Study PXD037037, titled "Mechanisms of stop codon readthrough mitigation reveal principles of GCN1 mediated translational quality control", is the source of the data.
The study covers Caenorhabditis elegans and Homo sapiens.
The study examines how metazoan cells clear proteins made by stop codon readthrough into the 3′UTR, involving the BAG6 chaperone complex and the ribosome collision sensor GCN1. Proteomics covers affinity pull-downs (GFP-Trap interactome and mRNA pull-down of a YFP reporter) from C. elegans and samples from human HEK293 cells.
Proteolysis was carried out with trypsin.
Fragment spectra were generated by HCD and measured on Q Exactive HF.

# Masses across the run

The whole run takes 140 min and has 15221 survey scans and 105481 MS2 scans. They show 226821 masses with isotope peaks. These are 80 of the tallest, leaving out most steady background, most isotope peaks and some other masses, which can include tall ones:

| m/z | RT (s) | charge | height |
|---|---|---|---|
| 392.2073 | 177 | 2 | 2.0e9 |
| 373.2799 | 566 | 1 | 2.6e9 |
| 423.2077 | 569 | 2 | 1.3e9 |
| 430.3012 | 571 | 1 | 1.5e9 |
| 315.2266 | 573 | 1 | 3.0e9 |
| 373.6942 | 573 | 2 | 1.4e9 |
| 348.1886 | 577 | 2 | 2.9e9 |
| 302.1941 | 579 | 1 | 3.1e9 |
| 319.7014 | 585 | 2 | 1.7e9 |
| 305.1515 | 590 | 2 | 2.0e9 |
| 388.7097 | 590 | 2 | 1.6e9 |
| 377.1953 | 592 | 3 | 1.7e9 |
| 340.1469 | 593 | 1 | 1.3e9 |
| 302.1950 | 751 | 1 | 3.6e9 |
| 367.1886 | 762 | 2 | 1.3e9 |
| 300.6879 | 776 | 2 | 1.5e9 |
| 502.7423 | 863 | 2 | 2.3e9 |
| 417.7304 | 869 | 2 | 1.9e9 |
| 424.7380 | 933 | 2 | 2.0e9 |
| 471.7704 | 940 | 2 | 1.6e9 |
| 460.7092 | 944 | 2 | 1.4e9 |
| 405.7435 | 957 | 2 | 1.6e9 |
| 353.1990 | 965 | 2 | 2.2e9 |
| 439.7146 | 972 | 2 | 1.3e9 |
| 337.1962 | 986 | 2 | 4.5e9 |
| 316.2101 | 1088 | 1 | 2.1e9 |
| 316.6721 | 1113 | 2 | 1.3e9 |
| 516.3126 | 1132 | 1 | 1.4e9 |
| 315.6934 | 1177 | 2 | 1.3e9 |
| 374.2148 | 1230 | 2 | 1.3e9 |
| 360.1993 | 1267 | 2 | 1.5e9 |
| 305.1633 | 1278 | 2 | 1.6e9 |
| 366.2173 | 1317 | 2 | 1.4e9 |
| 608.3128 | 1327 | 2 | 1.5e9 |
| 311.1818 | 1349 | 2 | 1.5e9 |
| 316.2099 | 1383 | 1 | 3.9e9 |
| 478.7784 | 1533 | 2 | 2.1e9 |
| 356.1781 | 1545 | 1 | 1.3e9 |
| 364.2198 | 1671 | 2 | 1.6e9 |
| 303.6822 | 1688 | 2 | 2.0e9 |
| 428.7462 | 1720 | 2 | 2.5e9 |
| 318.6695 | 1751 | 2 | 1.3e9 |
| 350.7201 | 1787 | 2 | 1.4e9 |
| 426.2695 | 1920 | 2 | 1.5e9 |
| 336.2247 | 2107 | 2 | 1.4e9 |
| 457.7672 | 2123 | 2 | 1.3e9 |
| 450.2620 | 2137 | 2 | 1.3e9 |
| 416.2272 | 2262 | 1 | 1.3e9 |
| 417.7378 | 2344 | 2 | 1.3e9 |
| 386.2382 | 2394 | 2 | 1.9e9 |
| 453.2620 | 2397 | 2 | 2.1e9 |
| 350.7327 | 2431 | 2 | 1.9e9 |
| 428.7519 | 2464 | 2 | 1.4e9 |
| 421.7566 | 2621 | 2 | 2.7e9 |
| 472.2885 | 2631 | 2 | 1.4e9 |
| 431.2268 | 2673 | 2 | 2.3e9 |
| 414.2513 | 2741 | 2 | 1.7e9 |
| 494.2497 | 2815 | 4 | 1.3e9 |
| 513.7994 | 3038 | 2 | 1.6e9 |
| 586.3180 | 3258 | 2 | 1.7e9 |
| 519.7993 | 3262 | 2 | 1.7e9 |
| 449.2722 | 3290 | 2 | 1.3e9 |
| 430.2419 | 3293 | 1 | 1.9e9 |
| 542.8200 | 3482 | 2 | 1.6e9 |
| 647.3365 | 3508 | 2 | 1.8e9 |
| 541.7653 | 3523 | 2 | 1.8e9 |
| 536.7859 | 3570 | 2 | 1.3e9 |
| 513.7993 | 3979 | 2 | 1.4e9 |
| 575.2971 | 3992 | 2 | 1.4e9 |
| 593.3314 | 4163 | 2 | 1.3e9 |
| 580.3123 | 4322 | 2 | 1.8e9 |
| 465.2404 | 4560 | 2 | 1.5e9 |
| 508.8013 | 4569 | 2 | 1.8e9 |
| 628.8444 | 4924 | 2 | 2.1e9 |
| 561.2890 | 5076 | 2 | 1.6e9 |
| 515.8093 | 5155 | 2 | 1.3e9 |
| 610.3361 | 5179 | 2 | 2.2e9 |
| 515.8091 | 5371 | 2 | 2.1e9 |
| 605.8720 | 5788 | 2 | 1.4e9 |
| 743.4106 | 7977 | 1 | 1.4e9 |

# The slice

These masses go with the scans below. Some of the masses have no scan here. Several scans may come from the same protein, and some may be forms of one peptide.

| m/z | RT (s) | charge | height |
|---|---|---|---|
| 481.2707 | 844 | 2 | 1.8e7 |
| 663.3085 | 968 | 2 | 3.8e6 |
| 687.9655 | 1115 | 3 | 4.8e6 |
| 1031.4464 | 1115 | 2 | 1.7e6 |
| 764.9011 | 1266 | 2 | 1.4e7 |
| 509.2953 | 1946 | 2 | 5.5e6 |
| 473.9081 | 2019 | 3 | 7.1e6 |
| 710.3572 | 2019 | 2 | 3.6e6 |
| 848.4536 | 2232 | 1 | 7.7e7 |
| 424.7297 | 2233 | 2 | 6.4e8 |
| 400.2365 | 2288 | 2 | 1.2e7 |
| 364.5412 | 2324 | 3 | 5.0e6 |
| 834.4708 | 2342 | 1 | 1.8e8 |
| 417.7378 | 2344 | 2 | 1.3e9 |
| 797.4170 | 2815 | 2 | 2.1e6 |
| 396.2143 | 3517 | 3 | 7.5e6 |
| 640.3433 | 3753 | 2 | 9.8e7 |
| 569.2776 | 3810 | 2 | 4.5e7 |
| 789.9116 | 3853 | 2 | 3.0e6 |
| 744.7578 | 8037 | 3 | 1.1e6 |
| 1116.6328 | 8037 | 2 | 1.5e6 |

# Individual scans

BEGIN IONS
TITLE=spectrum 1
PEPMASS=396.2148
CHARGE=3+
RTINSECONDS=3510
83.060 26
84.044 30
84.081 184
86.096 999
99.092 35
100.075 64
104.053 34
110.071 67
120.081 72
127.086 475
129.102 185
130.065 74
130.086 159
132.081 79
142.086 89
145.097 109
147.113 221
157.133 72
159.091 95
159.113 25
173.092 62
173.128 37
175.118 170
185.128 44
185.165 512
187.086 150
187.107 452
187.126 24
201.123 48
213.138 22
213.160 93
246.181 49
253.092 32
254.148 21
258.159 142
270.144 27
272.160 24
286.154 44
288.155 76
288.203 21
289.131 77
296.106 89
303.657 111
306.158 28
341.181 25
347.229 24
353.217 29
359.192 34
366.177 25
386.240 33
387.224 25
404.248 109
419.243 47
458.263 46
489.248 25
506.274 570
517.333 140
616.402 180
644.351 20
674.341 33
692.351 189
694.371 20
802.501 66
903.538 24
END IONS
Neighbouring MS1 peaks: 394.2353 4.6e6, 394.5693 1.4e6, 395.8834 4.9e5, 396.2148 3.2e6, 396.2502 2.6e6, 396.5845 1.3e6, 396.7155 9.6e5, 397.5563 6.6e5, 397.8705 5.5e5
Candidate: SDVAVAETPAVK - high, 85% or anything else - very low, 15%
Matched peaks:
imm. E-H2O	84.04
imm. K-NH3	84.08
y1-H2O	129.10
y1-NH3	130.09
y1	147.11
y3++	159.11
y2	246.18
y5++	258.16
y6	644.35

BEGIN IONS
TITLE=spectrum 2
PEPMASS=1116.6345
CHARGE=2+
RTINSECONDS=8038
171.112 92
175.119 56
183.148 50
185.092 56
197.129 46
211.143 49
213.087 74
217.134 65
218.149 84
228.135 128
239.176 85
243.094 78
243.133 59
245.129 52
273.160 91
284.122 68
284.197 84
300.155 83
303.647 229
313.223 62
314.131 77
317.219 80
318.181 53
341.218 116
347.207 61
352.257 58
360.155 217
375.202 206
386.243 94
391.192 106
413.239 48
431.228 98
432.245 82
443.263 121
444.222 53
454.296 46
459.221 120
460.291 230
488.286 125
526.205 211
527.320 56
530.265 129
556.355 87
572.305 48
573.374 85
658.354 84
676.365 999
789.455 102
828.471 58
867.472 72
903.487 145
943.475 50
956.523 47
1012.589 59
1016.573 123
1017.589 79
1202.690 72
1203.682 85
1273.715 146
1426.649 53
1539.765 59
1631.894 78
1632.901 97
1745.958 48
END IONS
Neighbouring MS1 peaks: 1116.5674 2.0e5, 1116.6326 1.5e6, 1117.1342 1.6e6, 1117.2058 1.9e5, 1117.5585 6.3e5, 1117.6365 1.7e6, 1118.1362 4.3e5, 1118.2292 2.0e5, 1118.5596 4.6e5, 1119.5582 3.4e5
Candidate: FGIGLLSGTIASVINIPFDVAK - very high, 99%
Matched peaks:
y2	218.15
int. GIG	228.14
int. IGL	284.20
y3	317.22
b3	318.18
int. INI	341.22
a4	347.21
int. PFD	360.16
b4	375.20
y4	432.25
int. PFDV	459.22
a5	460.29
b5	488.29
y6-H2O	658.35
y6	676.37
y7	789.46
b9-H2O	828.47
y8	903.49
b11-H2O	1012.59
y9	1016.57
y11	1202.69
y12	1273.72
y16	1631.89
y16 M+1	1632.90

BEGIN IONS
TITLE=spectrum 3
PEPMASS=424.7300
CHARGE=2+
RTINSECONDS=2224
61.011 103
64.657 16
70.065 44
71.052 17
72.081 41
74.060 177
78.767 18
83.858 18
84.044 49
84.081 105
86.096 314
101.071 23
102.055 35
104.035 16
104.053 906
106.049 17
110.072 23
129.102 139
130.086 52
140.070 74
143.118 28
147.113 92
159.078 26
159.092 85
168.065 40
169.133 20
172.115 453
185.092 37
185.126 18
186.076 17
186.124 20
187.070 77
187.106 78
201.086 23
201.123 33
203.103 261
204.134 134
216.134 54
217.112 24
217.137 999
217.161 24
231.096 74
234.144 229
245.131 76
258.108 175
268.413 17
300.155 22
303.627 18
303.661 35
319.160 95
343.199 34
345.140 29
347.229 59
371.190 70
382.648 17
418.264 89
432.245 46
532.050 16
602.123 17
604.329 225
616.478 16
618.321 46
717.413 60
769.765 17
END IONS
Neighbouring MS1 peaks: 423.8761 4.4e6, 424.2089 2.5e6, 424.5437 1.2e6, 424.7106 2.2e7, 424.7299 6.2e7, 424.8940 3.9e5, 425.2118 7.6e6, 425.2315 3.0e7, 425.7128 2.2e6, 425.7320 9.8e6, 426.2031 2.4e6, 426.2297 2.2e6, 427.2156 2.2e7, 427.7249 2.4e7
Candidate: MLGEALSK - very high, 99%
Matched peaks:
imm. E-H2O	84.04
imm. K-NH3	84.08
imm. L/I	86.10
imm. E	102.06
imm. M	104.05
y1-H2O	129.10
y1-NH3	130.09
y1	147.11
int. GE-CO	159.08
int. GE	187.07
int. EA	201.09
y4-NH3++	201.12
y2-H2O	216.13
a2	217.14
y2	234.14
b2	245.13
int. GEA	258.11
int. LGE	300.16
y3	347.23
int. LGEA	371.19
y4	418.26
y6	604.33
y7	717.41

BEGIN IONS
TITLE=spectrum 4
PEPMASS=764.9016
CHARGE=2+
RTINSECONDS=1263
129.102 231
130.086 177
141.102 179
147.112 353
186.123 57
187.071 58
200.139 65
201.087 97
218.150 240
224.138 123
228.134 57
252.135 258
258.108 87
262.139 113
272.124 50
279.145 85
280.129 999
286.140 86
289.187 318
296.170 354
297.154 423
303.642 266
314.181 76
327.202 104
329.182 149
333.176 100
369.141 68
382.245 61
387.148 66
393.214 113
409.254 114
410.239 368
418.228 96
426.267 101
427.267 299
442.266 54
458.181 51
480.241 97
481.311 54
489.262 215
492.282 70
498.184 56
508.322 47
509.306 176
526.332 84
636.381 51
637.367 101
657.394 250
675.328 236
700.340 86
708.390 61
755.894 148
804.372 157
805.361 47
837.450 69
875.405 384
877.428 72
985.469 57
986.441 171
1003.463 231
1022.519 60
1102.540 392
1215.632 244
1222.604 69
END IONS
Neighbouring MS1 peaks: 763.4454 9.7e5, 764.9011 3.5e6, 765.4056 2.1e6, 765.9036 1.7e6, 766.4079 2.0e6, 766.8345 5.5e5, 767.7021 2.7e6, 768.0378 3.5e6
Candidate: QK[Carbamidomethyl]IVQAEGEAEAAK - moderate, 75% or anything else - very low, 25%
Matched peaks:
y1-H2O	129.10
y1-NH3	130.09
y1	147.11
int. EG	187.07
y2-H2O	200.14
int. AE	201.09
y2	218.15
int. VQ	228.13
int. AEG	258.11
int. AEA	272.12
y3	289.19
b2-H2O	296.17
b2-NH3	297.15
b2	314.18
int. AEGE	387.15
b3-H2O	409.25
b3-NH3	410.24
y4	418.23
b3	427.27
y5	489.26
b4-H2O	508.32
b4-NH3	509.31
b4	526.33
b5-H2O	636.38
b5-NH3	637.37
y7	675.33
precursor-H2O++	755.89
y8	804.37
b7-NH3	837.45
y9	875.41
y10-H2O	985.47
y10-NH3	986.44
y10	1003.46
b9-H2O	1022.52
y11	1102.54
y12	1215.63
b11-H2O	1222.60

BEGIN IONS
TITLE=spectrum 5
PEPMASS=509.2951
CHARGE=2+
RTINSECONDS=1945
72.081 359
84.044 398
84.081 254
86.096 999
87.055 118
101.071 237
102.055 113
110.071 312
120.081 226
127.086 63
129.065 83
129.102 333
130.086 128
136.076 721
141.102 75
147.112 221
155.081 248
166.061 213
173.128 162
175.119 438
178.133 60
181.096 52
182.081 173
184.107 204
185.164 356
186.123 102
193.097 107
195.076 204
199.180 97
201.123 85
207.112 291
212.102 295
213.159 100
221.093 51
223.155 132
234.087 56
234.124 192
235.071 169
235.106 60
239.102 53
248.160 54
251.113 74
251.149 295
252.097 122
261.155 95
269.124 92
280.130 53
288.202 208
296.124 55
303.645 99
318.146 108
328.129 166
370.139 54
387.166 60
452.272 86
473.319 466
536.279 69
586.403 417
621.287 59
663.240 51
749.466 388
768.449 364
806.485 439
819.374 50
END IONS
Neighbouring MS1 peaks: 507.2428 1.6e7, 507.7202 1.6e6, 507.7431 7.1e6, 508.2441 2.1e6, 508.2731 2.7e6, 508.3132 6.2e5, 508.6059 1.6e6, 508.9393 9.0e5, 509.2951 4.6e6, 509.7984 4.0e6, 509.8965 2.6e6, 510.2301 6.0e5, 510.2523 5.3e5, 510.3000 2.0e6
Candidate: NPGYIK[Carbamidomethyl]LR - high, 90%
Matched peaks:
imm. L/I	86.10
a1	87.06
int. PG-CO	127.09
imm. Y	136.08
int. PG	155.08
y1	175.12
a2	184.11
int. GY-CO	193.10
b2-NH3	195.08
b2	212.10
int. GY	221.09
b3-H2O	251.11
b3-NH3	252.10
b3	269.12
y2	288.20
int. PGY	318.15
y7++	452.27
y3	473.32
y4	586.40
y5	749.47
y6	806.49

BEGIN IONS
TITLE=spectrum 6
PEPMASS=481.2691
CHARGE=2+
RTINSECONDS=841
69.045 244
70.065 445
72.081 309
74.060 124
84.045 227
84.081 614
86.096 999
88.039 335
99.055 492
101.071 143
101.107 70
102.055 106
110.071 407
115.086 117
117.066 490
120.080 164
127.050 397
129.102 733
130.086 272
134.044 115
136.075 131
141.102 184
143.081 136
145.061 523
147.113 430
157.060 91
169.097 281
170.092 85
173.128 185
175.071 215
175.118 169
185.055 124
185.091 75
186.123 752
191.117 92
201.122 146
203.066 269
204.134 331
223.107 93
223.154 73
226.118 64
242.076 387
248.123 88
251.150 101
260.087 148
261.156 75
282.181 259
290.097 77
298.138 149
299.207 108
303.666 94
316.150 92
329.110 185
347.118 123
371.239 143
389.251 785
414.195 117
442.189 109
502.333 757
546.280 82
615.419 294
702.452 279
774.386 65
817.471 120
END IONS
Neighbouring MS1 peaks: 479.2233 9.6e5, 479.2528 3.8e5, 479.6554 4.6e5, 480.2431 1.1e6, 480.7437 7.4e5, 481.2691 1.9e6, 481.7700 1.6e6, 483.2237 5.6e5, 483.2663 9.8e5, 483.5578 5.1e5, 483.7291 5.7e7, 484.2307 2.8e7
Candidate: GSDSLIK[Carbamidomethyl]GK - moderate, 75% or anything else - very low, 25%
Matched peaks:
imm. K-NH3	84.08
imm. L/I	86.10
imm. D	88.04
imm. K	101.11
a2	117.07
b2-H2O	127.05
y1-H2O	129.10
y1-NH3	130.09
b2	145.06
y1	147.11
int. SL-CO	173.13
int. SD-CO	175.07
int. SD-H2O	185.06
y2-H2O	186.12
int. SL	201.12
int. SD	203.07
y2	204.13
b3-H2O	242.08
b3	260.09
int. SDS	290.10
int. DSL-H2O	298.14
int. IK[Carbamidomethyl]	299.21
int. DSL	316.15
b4-H2O	329.11
b4	347.12
y3-H2O	371.24
y3	389.25
b5-H2O	442.19
y4	502.33
y5	615.42
y6	702.45
y7	817.47

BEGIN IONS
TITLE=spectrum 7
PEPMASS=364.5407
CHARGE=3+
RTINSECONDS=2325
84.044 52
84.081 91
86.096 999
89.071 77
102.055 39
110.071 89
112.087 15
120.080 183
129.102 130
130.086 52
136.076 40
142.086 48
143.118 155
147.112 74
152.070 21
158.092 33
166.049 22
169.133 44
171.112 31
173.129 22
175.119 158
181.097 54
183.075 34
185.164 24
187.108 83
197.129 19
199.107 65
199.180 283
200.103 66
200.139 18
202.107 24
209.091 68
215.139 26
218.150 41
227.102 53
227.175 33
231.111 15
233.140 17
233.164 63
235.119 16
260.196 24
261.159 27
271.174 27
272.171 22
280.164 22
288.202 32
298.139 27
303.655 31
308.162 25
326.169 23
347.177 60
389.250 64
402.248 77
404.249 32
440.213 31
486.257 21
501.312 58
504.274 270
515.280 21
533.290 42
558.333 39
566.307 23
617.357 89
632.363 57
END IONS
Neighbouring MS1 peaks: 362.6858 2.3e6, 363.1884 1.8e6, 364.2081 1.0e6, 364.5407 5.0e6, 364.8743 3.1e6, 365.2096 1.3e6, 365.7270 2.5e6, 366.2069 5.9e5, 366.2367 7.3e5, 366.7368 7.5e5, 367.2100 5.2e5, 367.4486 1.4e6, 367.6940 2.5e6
Candidate: AQFLVEK[Carboxymethyl]AK - moderate, 75% or anything else - very low, 25%
Matched peaks:
imm. E-H2O	84.04
imm. K-NH3	84.08
imm. L/I	86.10
imm. E	102.06
imm. F	120.08
y1-H2O	129.10
y1-NH3	130.09
y1	147.11
b2-NH3	183.08
b2	200.10
y2-H2O	200.14
y2	218.15
y3	404.25
int. VEK[Carboxymethyl]A	486.26
y4-H2O	515.28
y4	533.29
y5	632.36

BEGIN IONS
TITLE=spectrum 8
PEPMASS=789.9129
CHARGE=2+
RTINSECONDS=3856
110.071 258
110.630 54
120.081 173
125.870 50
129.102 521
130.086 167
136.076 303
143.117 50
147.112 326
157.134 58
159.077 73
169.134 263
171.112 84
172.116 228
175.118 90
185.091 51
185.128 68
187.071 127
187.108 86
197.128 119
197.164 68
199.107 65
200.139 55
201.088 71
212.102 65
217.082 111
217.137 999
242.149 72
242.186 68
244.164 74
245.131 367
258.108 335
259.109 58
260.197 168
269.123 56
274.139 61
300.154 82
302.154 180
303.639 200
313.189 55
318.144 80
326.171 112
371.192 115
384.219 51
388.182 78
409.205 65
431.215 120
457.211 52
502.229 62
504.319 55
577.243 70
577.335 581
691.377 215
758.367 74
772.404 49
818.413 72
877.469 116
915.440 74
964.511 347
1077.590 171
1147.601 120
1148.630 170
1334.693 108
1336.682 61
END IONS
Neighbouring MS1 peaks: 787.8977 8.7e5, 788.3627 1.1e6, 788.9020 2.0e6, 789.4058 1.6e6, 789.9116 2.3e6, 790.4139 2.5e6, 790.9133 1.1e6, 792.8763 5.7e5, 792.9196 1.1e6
Relative to scan 3, the neutral mass is about 730.37 Da heavier. Shared peaks include that scan's b2 and y1. Shifted by that mass: scan 3's y2 to 964.51 (y8 here), y3 to 1077.59 (y9 here), y4 to 1148.63 (y10 here), y6 to 1334.69 (y12 here).
Candidate: MLGEALSK[Carboxymethyl]NPGYIK - moderate, 75% or anything else - very low, 25%
Matched peaks:
y1-H2O	129.10
y1-NH3	130.09
imm. Y	136.08
int. LG-CO	143.12
y1	147.11
int. AL-CO	157.13
int. GE-CO	159.08
int. LG	171.11
int. AL	185.13
int. GE	187.07
int. EA	201.09
int. NP	212.10
a2	217.14
y2-H2O	242.19
b2	245.13
int. GEA	258.11
y2	260.20
int. NPG	269.12
int. SK[Carboxymethyl]	274.14
int. LGE	300.15
b3	302.15
int. PGY	318.14
int. LGEA	371.19
int. SK[Carboxymethyl]N	388.18
b5	502.23
y5	577.34
y6	691.38
y7	877.47
y8	964.51
y9	1077.59
y10	1148.63
y12	1334.69

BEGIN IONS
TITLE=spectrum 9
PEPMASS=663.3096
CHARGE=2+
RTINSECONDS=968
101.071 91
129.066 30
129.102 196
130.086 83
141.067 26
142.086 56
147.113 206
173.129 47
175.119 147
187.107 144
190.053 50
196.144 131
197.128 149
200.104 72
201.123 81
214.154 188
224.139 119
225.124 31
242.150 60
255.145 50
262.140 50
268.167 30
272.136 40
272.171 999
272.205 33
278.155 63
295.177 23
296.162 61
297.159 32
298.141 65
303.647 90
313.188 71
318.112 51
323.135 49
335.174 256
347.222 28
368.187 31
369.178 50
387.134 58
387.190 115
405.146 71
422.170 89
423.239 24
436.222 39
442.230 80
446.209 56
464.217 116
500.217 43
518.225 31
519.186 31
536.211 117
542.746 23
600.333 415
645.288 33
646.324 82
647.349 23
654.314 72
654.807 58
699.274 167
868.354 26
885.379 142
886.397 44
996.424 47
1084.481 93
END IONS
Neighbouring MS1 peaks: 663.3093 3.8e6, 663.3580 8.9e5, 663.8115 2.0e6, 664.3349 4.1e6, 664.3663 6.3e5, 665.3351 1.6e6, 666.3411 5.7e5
Candidate: QLAQK[Carboxymethyl]YNC[Carbamidomethyl]DK - moderate, 75% or anything else - very low, 25%
Matched peaks:
a1	101.07
y1-H2O	129.10
y1-NH3	130.09
y1	147.11
a2	214.15
b2-H2O	224.14
b2-NH3	225.12
b2	242.15
y2	262.14
b3-H2O	295.18
b3-NH3	296.16
b3	313.19
b6-NH3++	387.19
y3-NH3	405.15
y3	422.17
b4-H2O	423.24
int. K[Carboxymethyl]YN	464.22
y4-NH3	519.19
y4	536.21
y8++	542.75
precursor-H2O++	654.31
precursor-NH3++	654.81
y5	699.27
y6-NH3	868.35
y6	885.38
y8	1084.48

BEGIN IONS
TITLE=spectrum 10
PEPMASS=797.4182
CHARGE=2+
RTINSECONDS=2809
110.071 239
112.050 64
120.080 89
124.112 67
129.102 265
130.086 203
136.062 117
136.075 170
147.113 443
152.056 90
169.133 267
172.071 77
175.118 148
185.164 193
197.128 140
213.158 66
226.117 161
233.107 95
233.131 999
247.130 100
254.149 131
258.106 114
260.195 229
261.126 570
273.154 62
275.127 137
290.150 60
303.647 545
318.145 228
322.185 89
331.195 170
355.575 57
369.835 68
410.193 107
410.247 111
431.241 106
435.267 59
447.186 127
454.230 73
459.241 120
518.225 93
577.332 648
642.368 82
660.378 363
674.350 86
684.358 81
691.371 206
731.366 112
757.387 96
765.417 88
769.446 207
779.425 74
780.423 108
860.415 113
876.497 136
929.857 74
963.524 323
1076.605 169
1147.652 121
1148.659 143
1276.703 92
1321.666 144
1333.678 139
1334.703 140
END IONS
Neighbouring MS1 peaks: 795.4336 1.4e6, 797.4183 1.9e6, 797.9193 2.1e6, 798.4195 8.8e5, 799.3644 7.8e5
Candidate: M[Oxidation]LGEALSK[Carbamidomethyl]NPGYIK - moderate, 75% or anything else - very low, 25%
Matched peaks:
y1-H2O	129.10
y1-NH3	130.09
imm. Y	136.08
y1	147.11
b2-CH4SO	197.13
a2	233.13
b3-CH4SO	254.15
int. GEA	258.11
y2	260.20
b2	261.13
int. SK[Carbamidomethyl]	273.15
a3	290.15
b3	318.15
b4	447.19
b5-CH4SO	454.23
b5	518.23
y5	577.33
y6-NH3	674.35
y6	691.37
precursor-CH4SO++	765.42
y7	876.50
y8	963.52
y9	1076.61
y10	1147.65
y10 M+1	1148.66
y11	1276.70

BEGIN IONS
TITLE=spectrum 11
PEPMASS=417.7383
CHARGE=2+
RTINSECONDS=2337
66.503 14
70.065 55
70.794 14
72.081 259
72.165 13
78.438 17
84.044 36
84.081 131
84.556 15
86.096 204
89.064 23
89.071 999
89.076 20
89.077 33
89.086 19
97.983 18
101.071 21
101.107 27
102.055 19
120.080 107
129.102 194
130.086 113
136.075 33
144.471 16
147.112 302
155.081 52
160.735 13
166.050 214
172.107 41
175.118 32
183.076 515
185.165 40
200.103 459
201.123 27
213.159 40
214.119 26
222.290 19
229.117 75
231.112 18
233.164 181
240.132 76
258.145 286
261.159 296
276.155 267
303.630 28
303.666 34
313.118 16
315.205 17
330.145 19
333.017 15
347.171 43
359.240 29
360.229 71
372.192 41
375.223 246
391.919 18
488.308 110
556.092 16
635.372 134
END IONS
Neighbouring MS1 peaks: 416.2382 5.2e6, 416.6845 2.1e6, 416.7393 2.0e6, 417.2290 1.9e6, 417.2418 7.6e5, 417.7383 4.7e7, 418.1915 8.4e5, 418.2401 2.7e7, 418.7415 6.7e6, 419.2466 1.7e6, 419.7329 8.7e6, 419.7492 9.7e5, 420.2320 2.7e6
Candidate: AQFLVEK - very high, 99%
Matched peaks:
imm. V	72.08
imm. E-H2O	84.04
imm. K-NH3	84.08
imm. L/I	86.10
imm. Q	101.07
imm. K	101.11
imm. E	102.06
imm. F	120.08
y1-H2O	129.10
y1-NH3	130.09
y1	147.11
a2	172.11
b2-NH3	183.08
int. LV-CO	185.17
b2	200.10
int. VE-CO	201.12
int. LV	213.16
int. VE	229.12
int. FL-CO	233.16
y2-H2O	258.15
int. FL	261.16
y2	276.16
b3-NH3	330.15
b3	347.17
int. FLV	360.23
y3	375.22
y4	488.31
y5	635.37

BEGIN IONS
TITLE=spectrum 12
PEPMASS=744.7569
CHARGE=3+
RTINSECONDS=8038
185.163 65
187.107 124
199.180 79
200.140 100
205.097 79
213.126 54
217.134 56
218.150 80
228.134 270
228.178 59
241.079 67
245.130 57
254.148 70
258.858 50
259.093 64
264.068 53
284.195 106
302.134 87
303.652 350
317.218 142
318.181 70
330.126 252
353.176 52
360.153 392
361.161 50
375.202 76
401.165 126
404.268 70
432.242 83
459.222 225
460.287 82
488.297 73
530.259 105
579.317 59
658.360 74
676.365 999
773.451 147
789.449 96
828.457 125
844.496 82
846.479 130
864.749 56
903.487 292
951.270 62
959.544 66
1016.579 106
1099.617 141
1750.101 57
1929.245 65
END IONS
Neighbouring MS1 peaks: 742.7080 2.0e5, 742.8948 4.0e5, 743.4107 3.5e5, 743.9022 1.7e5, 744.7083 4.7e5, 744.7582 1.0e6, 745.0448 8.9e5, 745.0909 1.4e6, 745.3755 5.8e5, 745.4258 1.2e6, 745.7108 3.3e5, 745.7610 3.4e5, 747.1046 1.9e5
The same neutral mass as scan 2, at another charge and at about the same time. The peaks in common include scan 2's b4, y2, y3, y4, y6, y7, y8 and y9.
Candidate: FGIGLLSGTIASVINIPFDVAK - very high, 99%
Matched peaks:
int. SV	187.11
y2-H2O	200.14
b2	205.10
int. PF-CO	217.13
y2	218.15
int. IN	228.13
int. PF	245.13
int. IGL	284.20
y3	317.22
b3	318.18
int. PFD	360.15
b4	375.20
y4	432.24
int. PFDV	459.22
int. PFDVA	530.26
y5	579.32
y6-H2O	658.36
y6	676.37
y7	789.45
b9-H2O	828.46
b9	846.48
y8	903.49
b10	959.54
y9	1016.58
b12-H2O	1099.62

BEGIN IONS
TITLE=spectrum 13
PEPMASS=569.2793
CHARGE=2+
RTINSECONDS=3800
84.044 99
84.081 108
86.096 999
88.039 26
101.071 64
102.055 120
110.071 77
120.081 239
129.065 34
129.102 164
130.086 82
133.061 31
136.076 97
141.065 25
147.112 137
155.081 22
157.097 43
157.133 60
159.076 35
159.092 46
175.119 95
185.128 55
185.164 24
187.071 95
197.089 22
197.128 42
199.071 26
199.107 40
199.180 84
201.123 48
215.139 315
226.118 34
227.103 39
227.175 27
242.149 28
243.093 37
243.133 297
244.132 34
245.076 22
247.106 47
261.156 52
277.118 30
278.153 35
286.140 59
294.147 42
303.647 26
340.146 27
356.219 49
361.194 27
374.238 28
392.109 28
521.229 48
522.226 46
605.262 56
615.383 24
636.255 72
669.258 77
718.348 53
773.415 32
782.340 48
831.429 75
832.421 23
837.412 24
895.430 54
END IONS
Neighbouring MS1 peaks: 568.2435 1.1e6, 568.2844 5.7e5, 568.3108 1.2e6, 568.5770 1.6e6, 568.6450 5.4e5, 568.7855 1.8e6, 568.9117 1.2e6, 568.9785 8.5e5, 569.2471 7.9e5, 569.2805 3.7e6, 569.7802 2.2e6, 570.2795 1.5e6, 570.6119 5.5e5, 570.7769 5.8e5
Candidate: LELIM[Oxidation]DEMK - high, 95%
Matched peaks:
imm. E-H2O	84.04
imm. K-NH3	84.08
imm. L/I	86.10
imm. D	88.04
imm. E	102.06
y1-H2O	129.10
y1-NH3	130.09
y1	147.11
int. LI-CO	199.18
a2	215.14
int. LI	227.18
b2	243.13
int. DE	245.08
y2	278.15
b3	356.22
int. M[Oxidation]DE	392.11
y4	522.23
y5-CH4SO	605.26
y5	669.26
y6-CH4SO	718.35
y6	782.34
y7-CH4SO	831.43
y7	895.43

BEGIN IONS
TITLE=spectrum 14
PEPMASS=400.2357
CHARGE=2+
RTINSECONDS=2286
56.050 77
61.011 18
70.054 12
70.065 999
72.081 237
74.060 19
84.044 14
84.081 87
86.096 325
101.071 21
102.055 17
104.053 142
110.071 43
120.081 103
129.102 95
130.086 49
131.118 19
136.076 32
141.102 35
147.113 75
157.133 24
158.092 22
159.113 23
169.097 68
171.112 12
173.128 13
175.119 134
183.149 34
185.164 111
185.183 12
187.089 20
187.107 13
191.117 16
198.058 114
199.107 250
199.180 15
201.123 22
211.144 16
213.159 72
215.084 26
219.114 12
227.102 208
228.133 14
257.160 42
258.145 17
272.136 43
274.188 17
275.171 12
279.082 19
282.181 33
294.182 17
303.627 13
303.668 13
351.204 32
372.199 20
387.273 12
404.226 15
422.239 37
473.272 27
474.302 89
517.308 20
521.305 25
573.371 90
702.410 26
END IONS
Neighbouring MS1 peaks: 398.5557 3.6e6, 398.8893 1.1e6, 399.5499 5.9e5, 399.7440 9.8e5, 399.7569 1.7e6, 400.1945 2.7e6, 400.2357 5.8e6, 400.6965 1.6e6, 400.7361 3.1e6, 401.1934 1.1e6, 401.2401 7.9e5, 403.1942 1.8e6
Candidate: PEVSLVR - very high, 99%
Matched peaks:
imm. P	70.07
imm. V	72.08
imm. E-H2O	84.04
imm. L/I	86.10
imm. E	102.06
y1-NH3	158.09
int. VS-CO	159.11
int. VS-H2O	169.10
int. SL-CO	173.13
y1	175.12
int. LV-CO	185.16
int. VS	187.11
a2	199.11
int. SL	201.12
int. LV	213.16
b2	227.10
y2-NH3	257.16
y2	274.19
y3	387.27
y4	474.30
y5	573.37
y6	702.41

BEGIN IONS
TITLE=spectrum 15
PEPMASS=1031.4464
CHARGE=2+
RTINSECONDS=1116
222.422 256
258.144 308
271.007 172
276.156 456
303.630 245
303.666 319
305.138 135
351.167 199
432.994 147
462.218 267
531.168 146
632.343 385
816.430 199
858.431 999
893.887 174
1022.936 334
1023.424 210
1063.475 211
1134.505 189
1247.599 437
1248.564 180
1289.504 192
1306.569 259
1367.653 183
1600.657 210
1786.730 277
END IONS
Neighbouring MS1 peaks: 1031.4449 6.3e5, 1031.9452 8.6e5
Candidate: [Gln->pyro-Glu]-QKEEEEATASERNDADEK - high, 90%
Matched peaks:
y2-H2O	258.14
y2	276.16
b3-H2O	351.17
y4	462.22
b16++	893.89
precursor-NH3++	1022.94
y9	1063.48
y10	1134.51
y12	1306.57
b14	1600.66
b16	1786.73

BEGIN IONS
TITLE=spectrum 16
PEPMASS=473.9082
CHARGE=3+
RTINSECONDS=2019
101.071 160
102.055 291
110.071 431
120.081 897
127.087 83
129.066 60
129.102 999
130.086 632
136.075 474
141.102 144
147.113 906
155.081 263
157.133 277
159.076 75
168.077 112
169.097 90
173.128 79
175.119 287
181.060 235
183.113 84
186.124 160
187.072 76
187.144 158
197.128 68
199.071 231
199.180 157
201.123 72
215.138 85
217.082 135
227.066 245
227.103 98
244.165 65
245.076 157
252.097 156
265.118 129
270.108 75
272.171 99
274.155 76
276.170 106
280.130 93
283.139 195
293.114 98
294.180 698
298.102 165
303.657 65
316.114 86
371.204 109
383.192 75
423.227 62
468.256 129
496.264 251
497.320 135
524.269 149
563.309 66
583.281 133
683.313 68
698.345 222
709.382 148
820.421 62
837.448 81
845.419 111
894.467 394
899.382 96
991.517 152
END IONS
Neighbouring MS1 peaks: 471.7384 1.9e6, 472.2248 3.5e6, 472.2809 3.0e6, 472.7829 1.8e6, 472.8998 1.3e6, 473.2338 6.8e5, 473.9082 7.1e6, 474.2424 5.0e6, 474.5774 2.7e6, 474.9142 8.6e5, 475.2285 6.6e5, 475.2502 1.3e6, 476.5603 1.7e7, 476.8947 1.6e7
Candidate: EDALPGQK[Carbamidomethyl]TEFK - high, 90%
Matched peaks:
imm. Q	101.07
a1	102.06
imm. F	120.08
int. PG-CO	127.09
y1-H2O	129.10
y1-NH3	130.09
y1	147.11
int. PG	155.08
int. DA-CO	159.08
int. DA	187.07
a2	217.08
b2-H2O	227.07
b2	245.08
y2-H2O	276.17
int. PGQ	283.14
y2	294.18
b3-H2O	298.10
b3	316.11
int. GQK[Carbamidomethyl]	371.20
y3	423.23
int. PGQK[Carbamidomethyl]	468.26
y8++	496.26
y4	524.27
int. PGQK[Carbamidomethyl]TE	698.35
y5	709.38
y6-NH3	820.42
y6	837.45
y7	894.47
y8	991.52

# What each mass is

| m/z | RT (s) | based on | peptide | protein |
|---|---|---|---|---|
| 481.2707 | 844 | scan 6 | GSDSLIK[Carbamidomethyl]GK (uncertain) | PHB2, if the peptide is right |
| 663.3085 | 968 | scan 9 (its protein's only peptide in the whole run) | QLAQK[Carboxymethyl]YNC[Carbamidomethyl]DK (uncertain) | UBA52 (or a close relative), if the peptide is right (rests on one peptide) |
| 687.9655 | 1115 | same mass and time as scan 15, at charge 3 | [Gln->pyro-Glu]-QKEEEEATASERNDADEK | GPATCH4 |
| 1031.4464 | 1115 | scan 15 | [Gln->pyro-Glu]-QKEEEEATASERNDADEK | GPATCH4 |
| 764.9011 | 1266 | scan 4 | QK[Carbamidomethyl]IVQAEGEAEAAK (uncertain) | PHB2, if the peptide is right |
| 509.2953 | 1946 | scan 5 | NPGYIK[Carbamidomethyl]LR | PHB2 |
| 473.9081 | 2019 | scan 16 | EDALPGQK[Carbamidomethyl]TEFK | BSG |
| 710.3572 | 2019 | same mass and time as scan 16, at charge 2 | EDALPGQK[Carbamidomethyl]TEFK | BSG |
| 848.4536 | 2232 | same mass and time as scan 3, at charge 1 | MLGEALSK | PHB2 |
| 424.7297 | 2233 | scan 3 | MLGEALSK | PHB2 |
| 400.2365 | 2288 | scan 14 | PEVSLVR | SLC25A21 |
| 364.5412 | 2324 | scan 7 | AQFLVEK[Carboxymethyl]AK (uncertain) | PHB2, if the peptide is right |
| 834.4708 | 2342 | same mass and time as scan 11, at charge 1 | AQFLVEK | PHB2 |
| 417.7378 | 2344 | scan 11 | AQFLVEK | PHB2 |
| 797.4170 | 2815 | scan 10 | M[Oxidation]LGEALSK[Carbamidomethyl]NPGYIK (uncertain) | PHB2, if the peptide is right |
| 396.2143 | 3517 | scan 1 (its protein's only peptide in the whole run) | SDVAVAETPAVK | hil-6 (or a close relative) (rests on one peptide) |
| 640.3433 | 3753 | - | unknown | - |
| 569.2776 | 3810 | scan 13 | LELIM[Oxidation]DEMK | PUM3 |
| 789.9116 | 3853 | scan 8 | MLGEALSK[Carboxymethyl]NPGYIK (uncertain) | PHB2, if the peptide is right |
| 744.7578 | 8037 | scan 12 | FGIGLLSGTIASVINIPFDVAK | SLC25A21 |
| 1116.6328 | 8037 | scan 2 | FGIGLLSGTIASVINIPFDVAK | SLC25A21 |

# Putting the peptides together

- Scans 2, 12 and 14: 2 peptides of Mitochondrial 2-oxodicarboxylate carrier (SLC25A21, Q9BQT8, Homo sapiens). These scans cover residues 5-11 and 211-232 of its 299 residues.
- Scans 3, 5 and 11: 3 peptides of Prohibitin-2 (PHB2, Q99623, Homo sapiens). These scans cover residues 210-216 and 237-252 of its 299 residues. Scans 4, 6, 7, 8 and 10 may belong here too.